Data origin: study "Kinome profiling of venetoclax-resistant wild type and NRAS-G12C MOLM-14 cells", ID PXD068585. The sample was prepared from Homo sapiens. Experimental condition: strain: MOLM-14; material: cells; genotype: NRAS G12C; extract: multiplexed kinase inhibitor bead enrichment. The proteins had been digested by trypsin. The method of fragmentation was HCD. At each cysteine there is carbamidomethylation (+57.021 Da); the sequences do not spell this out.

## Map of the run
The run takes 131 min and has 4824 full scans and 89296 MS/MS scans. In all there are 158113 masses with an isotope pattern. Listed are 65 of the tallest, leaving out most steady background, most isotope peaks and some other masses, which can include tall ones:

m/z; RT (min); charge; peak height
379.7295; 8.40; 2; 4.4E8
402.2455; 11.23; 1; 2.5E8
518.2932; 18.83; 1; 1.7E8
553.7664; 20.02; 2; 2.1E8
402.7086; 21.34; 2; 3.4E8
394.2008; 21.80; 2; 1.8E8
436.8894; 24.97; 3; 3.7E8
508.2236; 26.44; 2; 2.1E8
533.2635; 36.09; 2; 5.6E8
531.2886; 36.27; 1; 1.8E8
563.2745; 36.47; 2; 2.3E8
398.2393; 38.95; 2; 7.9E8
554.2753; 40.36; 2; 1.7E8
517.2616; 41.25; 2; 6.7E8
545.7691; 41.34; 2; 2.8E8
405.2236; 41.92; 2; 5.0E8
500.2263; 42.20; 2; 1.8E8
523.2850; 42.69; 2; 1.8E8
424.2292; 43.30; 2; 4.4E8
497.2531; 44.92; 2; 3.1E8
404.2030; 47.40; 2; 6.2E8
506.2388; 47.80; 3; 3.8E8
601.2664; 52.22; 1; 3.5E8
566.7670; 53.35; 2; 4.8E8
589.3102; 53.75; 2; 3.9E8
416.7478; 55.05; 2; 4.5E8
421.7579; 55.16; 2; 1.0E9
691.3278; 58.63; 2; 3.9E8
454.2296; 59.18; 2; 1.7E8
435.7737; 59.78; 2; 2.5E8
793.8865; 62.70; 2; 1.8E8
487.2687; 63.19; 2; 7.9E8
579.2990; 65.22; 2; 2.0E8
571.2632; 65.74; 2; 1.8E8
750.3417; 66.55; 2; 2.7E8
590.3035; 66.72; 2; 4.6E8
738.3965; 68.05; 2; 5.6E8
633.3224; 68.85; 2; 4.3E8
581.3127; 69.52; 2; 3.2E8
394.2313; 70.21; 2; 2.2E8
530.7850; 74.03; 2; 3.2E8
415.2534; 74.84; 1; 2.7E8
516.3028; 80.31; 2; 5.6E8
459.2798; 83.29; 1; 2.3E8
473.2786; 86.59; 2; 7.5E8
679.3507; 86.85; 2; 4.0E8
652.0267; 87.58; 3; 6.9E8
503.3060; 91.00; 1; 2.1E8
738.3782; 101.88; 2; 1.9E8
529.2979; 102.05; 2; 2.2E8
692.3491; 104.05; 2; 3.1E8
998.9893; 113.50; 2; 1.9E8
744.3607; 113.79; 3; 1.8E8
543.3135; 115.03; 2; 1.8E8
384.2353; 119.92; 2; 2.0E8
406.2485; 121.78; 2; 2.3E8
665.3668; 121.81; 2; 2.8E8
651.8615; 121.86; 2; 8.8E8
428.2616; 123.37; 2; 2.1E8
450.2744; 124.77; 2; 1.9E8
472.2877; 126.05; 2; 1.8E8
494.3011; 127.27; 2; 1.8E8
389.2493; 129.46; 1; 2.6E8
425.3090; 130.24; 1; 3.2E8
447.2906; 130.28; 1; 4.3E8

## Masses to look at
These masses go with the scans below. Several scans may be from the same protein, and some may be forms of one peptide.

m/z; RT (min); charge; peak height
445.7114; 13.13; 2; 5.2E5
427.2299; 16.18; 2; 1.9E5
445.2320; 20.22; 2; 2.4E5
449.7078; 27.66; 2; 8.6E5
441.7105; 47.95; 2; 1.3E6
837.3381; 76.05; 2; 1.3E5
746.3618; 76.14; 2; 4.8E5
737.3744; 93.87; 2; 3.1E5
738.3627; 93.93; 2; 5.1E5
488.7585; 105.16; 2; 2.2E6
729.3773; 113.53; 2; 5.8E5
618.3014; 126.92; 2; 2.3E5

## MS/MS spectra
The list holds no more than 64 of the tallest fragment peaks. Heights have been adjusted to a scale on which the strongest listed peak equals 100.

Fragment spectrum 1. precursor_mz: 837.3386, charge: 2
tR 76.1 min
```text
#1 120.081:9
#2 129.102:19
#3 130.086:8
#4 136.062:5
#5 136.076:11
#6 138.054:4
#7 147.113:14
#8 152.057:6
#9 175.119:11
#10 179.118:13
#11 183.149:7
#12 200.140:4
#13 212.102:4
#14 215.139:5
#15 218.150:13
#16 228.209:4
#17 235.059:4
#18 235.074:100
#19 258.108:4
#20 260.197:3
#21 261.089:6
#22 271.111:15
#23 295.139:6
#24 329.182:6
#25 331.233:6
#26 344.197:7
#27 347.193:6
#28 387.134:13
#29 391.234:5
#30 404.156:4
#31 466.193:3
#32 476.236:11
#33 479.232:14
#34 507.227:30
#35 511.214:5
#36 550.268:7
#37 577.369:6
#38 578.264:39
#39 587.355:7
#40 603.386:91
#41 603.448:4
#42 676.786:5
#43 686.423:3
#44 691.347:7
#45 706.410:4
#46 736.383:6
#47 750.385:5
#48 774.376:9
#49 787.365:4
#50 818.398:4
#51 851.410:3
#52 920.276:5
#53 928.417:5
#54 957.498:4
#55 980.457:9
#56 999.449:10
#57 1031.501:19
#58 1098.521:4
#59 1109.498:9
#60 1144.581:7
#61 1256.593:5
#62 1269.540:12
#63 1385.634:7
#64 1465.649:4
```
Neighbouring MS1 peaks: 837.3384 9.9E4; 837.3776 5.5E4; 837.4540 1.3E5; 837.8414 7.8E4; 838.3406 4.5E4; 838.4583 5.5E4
Match: EGAM[Oxidation]CEEDFIEEAK
Assignment confidence: 0.99
Fragment annotation: 147.113 -> y1, 218.150 -> y2, 347.193 -> y3, 476.236 -> y4, 736.383 -> y6, 851.410 -> y7, 980.457 -> y8, 1109.498 -> y9, 1269.540 -> y10, 258.108 -> b3, 129.102 -> y1-18, 130.086 -> y1-17, 200.140 -> y2-18, 329.182 -> y3-18, 387.134 -> b4-18, 920.276 -> b8-18, 120.081 -> immonium F

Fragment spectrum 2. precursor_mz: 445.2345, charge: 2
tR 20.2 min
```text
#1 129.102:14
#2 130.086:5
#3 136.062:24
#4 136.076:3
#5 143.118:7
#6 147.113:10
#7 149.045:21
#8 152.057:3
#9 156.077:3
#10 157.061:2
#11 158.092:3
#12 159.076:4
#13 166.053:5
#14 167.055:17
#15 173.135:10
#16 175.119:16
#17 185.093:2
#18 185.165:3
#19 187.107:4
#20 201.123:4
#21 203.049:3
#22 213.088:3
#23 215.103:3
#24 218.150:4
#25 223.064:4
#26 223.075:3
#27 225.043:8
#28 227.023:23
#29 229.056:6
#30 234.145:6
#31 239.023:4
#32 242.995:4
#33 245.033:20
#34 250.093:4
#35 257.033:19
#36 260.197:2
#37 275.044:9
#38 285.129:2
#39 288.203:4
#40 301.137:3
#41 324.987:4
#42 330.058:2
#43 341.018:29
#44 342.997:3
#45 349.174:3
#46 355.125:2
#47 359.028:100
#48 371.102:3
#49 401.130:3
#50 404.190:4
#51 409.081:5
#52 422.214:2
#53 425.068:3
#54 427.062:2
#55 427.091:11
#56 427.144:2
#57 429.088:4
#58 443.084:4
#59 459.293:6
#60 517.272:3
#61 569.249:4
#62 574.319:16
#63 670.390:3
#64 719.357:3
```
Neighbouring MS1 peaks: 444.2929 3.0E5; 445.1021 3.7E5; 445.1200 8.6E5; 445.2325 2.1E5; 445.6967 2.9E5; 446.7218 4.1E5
Match: TVDDLQAK
Assignment confidence: 0.90
Fragment annotation: 147.113 -> y1, 218.150 -> y2, 459.293 -> y4, 574.319 -> y5, 201.123 -> b2, 129.102 -> y1-18, 130.086 -> y1-17

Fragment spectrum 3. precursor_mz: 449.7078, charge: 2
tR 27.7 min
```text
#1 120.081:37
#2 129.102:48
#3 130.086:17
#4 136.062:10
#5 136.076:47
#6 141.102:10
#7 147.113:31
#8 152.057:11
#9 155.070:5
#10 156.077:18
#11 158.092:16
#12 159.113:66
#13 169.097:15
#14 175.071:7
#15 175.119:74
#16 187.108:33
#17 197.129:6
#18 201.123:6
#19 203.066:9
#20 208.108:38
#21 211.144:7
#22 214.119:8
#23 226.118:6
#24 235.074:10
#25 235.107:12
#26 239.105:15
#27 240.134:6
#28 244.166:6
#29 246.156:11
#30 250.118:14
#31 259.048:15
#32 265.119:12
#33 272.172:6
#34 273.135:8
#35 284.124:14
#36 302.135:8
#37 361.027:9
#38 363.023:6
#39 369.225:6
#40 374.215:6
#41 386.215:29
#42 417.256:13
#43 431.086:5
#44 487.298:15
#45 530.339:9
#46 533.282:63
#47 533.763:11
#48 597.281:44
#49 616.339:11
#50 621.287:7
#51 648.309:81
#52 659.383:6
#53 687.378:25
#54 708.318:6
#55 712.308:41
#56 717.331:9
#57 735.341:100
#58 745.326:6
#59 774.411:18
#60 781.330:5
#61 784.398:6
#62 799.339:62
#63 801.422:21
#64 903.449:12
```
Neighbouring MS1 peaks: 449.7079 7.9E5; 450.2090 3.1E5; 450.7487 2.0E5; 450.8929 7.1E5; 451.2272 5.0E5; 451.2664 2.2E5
Match: VSDFGM[Oxidation]AR
Assignment confidence: 0.98
Fragment annotation: 175.119 -> y1, 246.156 -> y2, 597.281 -> y5, 712.308 -> y6, 799.339 -> y7, 187.108 -> b2, 302.135 -> b3, 158.092 -> y1-17, 386.215 -> y4-64, 533.282 -> y5-64, 648.309 -> y6-64, 735.341 -> y7-64, 781.330 -> y7-18, 169.097 -> b2-18, 284.124 -> b3-18, 159.113 -> a2, 120.081 -> immonium F

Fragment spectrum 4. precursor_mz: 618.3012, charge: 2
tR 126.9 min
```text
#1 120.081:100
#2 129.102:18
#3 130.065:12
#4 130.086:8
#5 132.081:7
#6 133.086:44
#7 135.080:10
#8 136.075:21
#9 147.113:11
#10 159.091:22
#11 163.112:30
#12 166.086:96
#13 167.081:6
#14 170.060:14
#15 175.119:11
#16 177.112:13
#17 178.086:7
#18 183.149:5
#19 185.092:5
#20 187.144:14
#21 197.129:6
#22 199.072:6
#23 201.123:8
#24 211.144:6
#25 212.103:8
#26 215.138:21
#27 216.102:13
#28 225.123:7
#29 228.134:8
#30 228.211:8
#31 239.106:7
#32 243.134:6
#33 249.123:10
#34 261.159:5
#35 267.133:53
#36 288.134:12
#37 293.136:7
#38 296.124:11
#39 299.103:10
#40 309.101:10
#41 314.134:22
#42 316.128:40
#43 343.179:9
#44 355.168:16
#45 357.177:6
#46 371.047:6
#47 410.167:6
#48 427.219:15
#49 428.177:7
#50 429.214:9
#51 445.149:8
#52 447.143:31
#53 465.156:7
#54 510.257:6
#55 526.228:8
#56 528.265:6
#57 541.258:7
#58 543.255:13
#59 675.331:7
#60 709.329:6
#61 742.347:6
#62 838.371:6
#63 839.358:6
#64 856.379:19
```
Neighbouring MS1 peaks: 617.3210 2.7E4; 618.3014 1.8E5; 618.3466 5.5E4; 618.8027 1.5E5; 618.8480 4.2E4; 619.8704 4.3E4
Match: WEINPSELTF
Assignment confidence: 0.99
Fragment annotation: 166.086 -> y1, 267.133 -> y2, 316.128 -> b2, 429.214 -> b3, 543.255 -> b4, 856.379 -> b7, 249.123 -> y2-18, 675.331 -> y6-18, 526.228 -> b4-17, 709.329 -> b6-18, 838.371 -> b7-18, 839.358 -> b7-17, 288.134 -> a2, 167.081 -> int. PS-18, 185.092 -> int. PS, 187.144 -> int. LT-28, 197.129 -> int. LT-18, 212.103 -> int. NP, 215.138 -> int. LT, 225.123 -> int. EI-18, 228.134 -> int. IN, 243.134 -> int. EI, 296.124 -> int. PSE-18, 314.134 -> int. PSE, 357.177 -> int. EIN, 427.219 -> int. PSEL, 428.177 -> int. NPSE, 528.265 -> int. PSELT, 120.081 -> immonium F, 159.091 -> immonium W

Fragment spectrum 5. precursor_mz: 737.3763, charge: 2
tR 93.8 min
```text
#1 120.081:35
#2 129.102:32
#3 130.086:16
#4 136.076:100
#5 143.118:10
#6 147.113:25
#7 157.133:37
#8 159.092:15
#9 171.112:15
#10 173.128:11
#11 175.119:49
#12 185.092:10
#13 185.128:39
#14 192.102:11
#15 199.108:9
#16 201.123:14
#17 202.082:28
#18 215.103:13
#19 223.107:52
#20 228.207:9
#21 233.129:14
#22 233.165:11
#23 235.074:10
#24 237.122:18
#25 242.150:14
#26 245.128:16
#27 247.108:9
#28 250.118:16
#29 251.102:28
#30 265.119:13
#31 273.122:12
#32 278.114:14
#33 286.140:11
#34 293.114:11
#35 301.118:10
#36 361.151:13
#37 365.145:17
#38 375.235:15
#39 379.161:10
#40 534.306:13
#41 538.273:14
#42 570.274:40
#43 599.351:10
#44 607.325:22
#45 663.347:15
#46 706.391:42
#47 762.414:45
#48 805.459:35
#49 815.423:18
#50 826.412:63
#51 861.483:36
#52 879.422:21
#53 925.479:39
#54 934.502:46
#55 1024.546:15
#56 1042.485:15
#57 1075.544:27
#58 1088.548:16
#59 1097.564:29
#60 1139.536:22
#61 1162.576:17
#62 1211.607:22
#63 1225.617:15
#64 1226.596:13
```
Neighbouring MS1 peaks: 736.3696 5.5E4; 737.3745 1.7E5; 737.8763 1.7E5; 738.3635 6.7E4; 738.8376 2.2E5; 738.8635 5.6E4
Match: LASNYVYEVM[Oxidation]LR
Assignment confidence: 0.99
Fragment annotation: 175.119 -> y1, 534.306 -> y4, 663.347 -> y5, 826.412 -> y6, 925.479 -> y7, 1088.548 -> y8, 185.128 -> b2, 599.351 -> y5-64, 762.414 -> y6-64, 861.483 -> y7-64, 1024.546 -> y8-64, 1225.617 -> y10-64, 157.133 -> a2, 365.145 -> int. SNY, 136.076 -> immonium Y
Probable co-eluting peptide: YTNYEVVTMVTR, charge 2, m/z 738.36; its peaks: 265.119 -> b2, 375.235 -> y3, 379.161 -> b3, 607.325 -> y5, 706.391 -> y6, 805.459 -> y7, 934.502 -> y8, 1097.564 -> y9, 1211.607 -> y10

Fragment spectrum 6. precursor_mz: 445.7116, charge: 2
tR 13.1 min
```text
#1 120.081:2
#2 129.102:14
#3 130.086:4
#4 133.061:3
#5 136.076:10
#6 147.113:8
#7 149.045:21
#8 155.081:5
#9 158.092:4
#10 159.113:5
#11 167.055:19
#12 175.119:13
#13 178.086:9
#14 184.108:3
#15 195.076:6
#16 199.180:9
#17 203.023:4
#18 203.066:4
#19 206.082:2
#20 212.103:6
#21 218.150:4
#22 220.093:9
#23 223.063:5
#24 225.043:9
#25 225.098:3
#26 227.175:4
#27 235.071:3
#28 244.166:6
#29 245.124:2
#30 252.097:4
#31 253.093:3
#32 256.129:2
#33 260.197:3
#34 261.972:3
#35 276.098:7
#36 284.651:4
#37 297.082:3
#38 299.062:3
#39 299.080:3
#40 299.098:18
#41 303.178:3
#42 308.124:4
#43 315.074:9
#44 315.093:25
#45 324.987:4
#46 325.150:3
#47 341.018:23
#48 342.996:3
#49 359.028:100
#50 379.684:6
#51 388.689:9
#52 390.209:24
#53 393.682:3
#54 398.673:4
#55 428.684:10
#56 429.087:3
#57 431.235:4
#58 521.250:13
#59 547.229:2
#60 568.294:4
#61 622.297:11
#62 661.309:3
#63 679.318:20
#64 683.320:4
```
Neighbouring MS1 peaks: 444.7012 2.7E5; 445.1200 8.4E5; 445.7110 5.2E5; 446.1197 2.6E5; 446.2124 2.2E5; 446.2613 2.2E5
Match: NPGTMGASR
Assignment confidence: 0.99
Fragment annotation: 175.119 -> y1, 390.209 -> y4, 521.250 -> y5, 622.297 -> y6, 679.318 -> y7, 388.689 -> y8(2+), 212.103 -> b2, 158.092 -> y1-17, 245.124 -> y2-17, 661.309 -> y7-18, 379.684 -> y8-18(2+), 195.076 -> b2-17, 252.097 -> b3-17, 184.108 -> a2, 256.129 -> int. PGT

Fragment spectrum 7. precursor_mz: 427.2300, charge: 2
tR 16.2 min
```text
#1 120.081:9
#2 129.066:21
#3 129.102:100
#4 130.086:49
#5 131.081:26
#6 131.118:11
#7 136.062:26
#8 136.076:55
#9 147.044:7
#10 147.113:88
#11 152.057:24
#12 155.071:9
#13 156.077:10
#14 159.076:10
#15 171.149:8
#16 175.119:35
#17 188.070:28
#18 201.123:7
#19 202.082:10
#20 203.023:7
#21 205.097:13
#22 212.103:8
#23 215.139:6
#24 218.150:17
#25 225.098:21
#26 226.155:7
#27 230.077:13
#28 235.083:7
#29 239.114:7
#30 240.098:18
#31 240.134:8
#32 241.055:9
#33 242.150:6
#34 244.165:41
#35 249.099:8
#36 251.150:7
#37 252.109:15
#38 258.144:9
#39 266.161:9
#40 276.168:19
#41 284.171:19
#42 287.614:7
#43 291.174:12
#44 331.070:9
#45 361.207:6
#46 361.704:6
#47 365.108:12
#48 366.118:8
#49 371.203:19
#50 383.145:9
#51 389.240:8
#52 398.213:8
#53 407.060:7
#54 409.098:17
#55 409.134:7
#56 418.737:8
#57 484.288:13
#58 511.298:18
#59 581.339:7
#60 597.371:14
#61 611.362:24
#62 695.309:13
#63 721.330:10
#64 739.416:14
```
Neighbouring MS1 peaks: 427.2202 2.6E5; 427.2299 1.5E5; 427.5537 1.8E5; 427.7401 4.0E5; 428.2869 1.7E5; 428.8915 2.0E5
Match: NDILNHK
Assignment confidence: 0.99
Fragment annotation: 147.113 -> y1, 284.171 -> y2, 398.213 -> y3, 511.298 -> y4, 739.416 -> y6, 230.077 -> b2, 129.102 -> y1-18, 130.086 -> y1-17, 266.161 -> y2-18, 202.082 -> a2

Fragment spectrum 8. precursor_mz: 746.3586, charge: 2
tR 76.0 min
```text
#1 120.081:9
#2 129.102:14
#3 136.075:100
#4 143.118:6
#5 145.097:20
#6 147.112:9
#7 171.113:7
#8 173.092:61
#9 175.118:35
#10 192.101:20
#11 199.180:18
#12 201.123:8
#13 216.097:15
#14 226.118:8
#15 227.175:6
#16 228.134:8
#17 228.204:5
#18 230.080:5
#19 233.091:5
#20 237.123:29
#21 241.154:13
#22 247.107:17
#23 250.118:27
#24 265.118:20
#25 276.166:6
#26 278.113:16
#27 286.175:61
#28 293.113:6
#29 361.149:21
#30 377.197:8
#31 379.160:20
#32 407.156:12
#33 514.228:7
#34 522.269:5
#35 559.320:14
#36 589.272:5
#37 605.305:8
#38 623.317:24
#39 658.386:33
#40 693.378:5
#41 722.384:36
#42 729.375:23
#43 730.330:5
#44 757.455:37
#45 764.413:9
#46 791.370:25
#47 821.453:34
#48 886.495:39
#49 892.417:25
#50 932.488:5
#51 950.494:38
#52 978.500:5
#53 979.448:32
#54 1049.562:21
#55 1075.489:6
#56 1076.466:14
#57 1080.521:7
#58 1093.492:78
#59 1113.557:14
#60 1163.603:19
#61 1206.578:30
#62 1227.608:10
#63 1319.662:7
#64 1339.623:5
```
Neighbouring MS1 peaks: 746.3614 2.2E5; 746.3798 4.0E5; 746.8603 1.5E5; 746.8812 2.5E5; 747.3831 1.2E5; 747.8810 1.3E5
Match: YTNYEVVTM[Oxidation]VTR
Assignment confidence: 0.99
Fragment annotation: 175.118 -> y1, 276.166 -> y2, 522.269 -> y4, 623.317 -> y5, 722.384 -> y6, 821.453 -> y7, 950.494 -> y8, 1113.557 -> y9, 1227.608 -> y10, 265.118 -> b2, 379.160 -> b3, 559.320 -> y5-64, 605.305 -> y5-18, 658.386 -> y6-64, 757.455 -> y7-64, 886.495 -> y8-64, 932.488 -> y8-18, 1049.562 -> y9-64, 1163.603 -> y10-64, 247.107 -> b2-18, 361.149 -> b3-18, 237.123 -> a2, 407.156 -> int. NYE, 136.075 -> immonium Y
Probable co-eluting peptide: TALINSTGEEVAMR, charge 2, m/z 746.38; its peaks: 173.092 -> b2, 286.175 -> b3, 377.197 -> y3, 791.370 -> y7, 892.417 -> y8, 979.448 -> y9, 1093.492 -> y10, 1206.578 -> y11, 1319.662 -> y12

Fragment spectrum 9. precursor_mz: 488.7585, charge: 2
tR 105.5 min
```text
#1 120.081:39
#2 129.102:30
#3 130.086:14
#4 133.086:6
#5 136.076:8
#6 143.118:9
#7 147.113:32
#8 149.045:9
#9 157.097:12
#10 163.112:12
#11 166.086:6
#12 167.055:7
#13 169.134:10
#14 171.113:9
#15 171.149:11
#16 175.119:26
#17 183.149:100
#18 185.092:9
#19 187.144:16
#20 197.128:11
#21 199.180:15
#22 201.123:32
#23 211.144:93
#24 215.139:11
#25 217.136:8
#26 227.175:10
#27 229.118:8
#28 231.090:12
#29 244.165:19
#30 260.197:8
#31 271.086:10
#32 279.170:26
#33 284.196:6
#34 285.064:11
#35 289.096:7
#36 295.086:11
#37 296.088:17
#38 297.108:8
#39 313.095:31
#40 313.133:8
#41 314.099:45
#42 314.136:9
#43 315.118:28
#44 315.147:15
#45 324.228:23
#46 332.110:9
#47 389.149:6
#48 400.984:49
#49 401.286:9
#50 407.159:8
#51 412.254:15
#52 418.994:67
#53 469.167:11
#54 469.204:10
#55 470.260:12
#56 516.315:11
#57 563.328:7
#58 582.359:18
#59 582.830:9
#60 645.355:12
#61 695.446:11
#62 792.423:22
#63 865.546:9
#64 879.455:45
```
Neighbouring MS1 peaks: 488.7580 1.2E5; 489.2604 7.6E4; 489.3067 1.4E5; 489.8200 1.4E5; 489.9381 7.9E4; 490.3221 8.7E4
Match: PSFEDLLR
Assignment confidence: 0.95
Fragment annotation: 175.119 -> y1, 401.286 -> y3, 516.315 -> y4, 645.355 -> y5, 792.423 -> y6, 879.455 -> y7, 185.092 -> b2, 157.097 -> a2, 120.081 -> immonium F

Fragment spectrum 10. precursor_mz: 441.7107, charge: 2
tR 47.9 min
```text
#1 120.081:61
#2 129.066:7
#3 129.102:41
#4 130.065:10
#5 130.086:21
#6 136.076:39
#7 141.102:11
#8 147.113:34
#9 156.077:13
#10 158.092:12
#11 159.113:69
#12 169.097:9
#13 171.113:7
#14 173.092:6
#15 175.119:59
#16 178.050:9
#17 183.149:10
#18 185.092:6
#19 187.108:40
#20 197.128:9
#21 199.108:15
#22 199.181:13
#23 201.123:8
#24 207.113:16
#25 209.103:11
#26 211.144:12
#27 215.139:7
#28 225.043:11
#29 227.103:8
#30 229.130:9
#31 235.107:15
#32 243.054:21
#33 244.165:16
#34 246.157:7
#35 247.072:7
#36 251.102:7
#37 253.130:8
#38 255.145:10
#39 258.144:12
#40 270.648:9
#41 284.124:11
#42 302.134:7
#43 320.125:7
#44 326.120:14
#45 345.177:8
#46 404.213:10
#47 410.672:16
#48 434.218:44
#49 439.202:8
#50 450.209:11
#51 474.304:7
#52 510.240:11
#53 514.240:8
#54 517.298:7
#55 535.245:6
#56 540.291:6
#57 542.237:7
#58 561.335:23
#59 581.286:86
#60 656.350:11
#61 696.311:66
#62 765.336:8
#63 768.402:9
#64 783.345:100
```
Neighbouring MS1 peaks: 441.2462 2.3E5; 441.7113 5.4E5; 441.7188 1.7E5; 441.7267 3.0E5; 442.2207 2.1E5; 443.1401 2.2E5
Against scan 3, the neutral mass is about 15.99 Da lighter. Recurring here: scan 3's b2, b3, y1 and y2. Shifted by that mass: that scan's y5 to 581.286, y6 to 696.311, y7 to 783.345.
Match: VSDFGMAR
Assignment confidence: 0.99
Fragment annotation: 175.119 -> y1, 246.157 -> y2, 434.218 -> y4, 581.286 -> y5, 696.311 -> y6, 783.345 -> y7, 187.108 -> b2, 302.134 -> b3, 158.092 -> y1-17, 229.130 -> y2-17, 765.336 -> y7-18, 169.097 -> b2-18, 284.124 -> b3-18, 159.113 -> a2, 320.125 -> int. DFG, 120.081 -> immonium F

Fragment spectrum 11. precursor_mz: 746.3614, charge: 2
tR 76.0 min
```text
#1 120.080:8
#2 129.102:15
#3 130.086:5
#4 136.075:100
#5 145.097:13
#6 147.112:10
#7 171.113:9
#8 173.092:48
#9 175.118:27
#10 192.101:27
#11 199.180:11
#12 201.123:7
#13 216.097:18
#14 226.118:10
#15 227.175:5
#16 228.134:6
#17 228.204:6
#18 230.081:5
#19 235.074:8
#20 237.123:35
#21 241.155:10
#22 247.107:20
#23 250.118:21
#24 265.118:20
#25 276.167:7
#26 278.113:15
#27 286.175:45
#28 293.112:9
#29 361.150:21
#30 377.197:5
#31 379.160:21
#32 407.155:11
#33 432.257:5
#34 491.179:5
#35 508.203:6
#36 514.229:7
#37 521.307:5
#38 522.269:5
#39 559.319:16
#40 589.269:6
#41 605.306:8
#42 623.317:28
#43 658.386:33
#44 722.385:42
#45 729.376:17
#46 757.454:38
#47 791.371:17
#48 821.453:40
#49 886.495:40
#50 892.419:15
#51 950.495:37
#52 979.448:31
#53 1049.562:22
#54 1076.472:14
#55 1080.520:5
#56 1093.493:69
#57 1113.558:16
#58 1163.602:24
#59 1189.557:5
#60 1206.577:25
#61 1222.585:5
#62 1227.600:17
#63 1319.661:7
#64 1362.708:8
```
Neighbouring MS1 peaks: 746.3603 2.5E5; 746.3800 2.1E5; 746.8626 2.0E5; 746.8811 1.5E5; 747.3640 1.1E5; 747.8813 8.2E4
Same precursor as scan 8 and at about the same time. Shared peaks include scan 8's y2, y4, y5, y6, y7, y8, y9 and y10.
Match: YTNYEVVTM[Oxidation]VTR
Assignment confidence: 0.99
Fragment annotation: 175.118 -> y1, 276.167 -> y2, 522.269 -> y4, 623.317 -> y5, 722.385 -> y6, 821.453 -> y7, 950.495 -> y8, 1113.558 -> y9, 1227.600 -> y10, 265.118 -> b2, 379.160 -> b3, 559.319 -> y5-64, 605.306 -> y5-18, 658.386 -> y6-64, 757.454 -> y7-64, 886.495 -> y8-64, 1049.562 -> y9-64, 1163.602 -> y10-64, 247.107 -> b2-18, 361.150 -> b3-18, 237.123 -> a2, 407.155 -> int. NYE, 508.203 -> int. TNYE, 136.075 -> immonium Y
Probable co-eluting peptide: TALINSTGEEVAMR, charge 2, m/z 746.38; its peaks: 173.092 -> b2, 286.175 -> b3, 377.197 -> y3, 791.371 -> y7, 892.419 -> y8, 979.448 -> y9, 1093.493 -> y10, 1206.577 -> y11, 1319.661 -> y12

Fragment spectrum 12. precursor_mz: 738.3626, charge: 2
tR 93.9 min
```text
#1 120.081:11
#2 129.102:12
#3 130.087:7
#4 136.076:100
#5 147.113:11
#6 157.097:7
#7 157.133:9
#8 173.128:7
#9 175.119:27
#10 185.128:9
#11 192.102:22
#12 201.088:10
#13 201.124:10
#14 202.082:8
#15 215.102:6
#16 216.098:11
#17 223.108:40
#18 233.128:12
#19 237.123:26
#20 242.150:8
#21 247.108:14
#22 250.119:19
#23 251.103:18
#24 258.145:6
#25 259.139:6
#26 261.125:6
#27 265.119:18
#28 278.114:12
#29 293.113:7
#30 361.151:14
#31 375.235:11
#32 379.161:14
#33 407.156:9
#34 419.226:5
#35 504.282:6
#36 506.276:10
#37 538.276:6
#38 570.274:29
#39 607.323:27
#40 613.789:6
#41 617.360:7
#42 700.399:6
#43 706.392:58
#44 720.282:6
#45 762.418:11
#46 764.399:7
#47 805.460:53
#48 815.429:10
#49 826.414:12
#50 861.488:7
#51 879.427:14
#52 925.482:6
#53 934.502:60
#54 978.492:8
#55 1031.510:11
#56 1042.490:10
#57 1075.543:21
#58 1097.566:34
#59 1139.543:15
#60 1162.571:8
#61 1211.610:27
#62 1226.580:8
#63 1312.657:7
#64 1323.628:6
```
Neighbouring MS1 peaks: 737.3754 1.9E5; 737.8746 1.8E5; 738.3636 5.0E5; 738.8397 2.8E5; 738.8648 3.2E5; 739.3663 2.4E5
Compared with scan 8, this peptide measures about 15.99 Da lighter. The peaks in common include that scan's b2, b3 and y1. Moved by the same mass: that scan's y4 to 506.276, y5 to 607.323, y6 to 706.392, y7 to 805.460, y8 to 934.502.
Match: YTNYEVVTMVTR
Assignment confidence: 0.99
Fragment annotation: 175.119 -> y1, 375.235 -> y3, 506.276 -> y4, 607.323 -> y5, 706.392 -> y6, 805.460 -> y7, 934.502 -> y8, 1097.566 -> y9, 1211.610 -> y10, 1312.657 -> y11, 265.119 -> b2, 379.161 -> b3, 259.139 -> y2-17, 247.108 -> b2-18, 361.151 -> b3-18, 237.123 -> a2, 173.128 -> int. VT-28, 201.124 -> int. VT, 216.098 -> int. TN, 250.119 -> int. NY-28, 278.114 -> int. NY, 293.113 -> int. YE, 407.156 -> int. NYE, 136.076 -> immonium Y
Probable co-eluting peptide: SYSPYDM[Oxidation]LESIR, charge 2, m/z 738.84; its peaks: 251.103 -> b2, 617.360 -> y5, 764.399 -> y6, 879.427 -> y7, 1042.490 -> y8, 1139.543 -> y9, 1226.580 -> y10

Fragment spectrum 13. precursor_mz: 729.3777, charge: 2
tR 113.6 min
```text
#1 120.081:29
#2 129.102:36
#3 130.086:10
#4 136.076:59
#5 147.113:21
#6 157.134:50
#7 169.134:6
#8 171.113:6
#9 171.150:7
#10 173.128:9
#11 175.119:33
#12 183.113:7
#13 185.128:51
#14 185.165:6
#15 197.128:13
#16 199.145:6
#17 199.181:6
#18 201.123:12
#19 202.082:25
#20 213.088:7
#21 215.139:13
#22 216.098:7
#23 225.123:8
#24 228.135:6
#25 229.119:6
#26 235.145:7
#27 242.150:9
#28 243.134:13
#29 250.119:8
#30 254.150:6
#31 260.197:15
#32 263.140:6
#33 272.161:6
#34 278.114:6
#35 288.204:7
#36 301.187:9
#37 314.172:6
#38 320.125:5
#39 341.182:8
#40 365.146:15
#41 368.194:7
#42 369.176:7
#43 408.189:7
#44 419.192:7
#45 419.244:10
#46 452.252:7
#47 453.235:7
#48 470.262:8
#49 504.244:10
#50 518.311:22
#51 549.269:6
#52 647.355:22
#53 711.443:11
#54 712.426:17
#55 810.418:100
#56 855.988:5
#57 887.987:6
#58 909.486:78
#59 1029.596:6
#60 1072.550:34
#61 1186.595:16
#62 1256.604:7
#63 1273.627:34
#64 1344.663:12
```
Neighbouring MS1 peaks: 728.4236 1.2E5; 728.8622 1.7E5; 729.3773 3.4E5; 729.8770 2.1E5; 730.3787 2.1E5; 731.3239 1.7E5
Against scan 5, this peptide measures about 16.00 Da lighter. The peaks in common include that scan's b2 and y1. Moved by the same mass: that scan's y4 to 518.311, y5 to 647.355, y6 to 810.418, y7 to 909.486, y8 to 1072.550.
Match: LASNYVYEVMLR
Assignment confidence: 0.99
Fragment annotation: 175.119 -> y1, 288.204 -> y2, 419.244 -> y3, 518.311 -> y4, 647.355 -> y5, 810.418 -> y6, 909.486 -> y7, 1072.550 -> y8, 1186.595 -> y9, 1273.627 -> y10, 1344.663 -> y11, 185.128 -> b2, 272.161 -> b3, 549.269 -> b5, 1256.604 -> y10-17, 254.150 -> b3-18, 368.194 -> b4-18, 369.176 -> b4-17, 157.134 -> a2, 201.123 -> int. EV-28, 202.082 -> int. SN, 229.119 -> int. EV, 235.145 -> int. YV-28, 250.119 -> int. NY-28, 263.140 -> int. YV, 278.114 -> int. NY, 365.146 -> int. SNY, 136.076 -> immonium Y

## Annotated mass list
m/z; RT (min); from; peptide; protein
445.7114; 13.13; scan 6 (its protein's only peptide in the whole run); NPGTMGASR; NUDT1 (or a close relative) (rests on one peptide)
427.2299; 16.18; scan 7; NDILNHK; BLMH
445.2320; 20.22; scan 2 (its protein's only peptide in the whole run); TVDDLQAK; SH3BP5 (rests on one peptide)
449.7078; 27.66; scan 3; VSDFGM[Oxidation]AR; TEC
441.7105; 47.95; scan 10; VSDFGMAR; TEC
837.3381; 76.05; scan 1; EGAM[Oxidation]CEEDFIEEAK; TEC
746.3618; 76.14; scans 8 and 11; YTNYEVVTM[Oxidation]VTR; TEC
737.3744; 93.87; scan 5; LASNYVYEVM[Oxidation]LR; TEC
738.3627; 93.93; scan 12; YTNYEVVTMVTR; TEC
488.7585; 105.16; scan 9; PSFEDLLR; TEC
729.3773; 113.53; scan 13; LASNYVYEVMLR; TEC
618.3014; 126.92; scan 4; WEINPSELTF; TEC

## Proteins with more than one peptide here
- Scans 1, 3, 4, 5, 8, 9, 10, 11, 12 and 13: 6 peptides of Tyrosine-protein kinase Tec (TEC, P42680). These scans cover residues 363-372, 402-415, 505-512, 569-580, 589-600 and 610-617 of its 631 residues.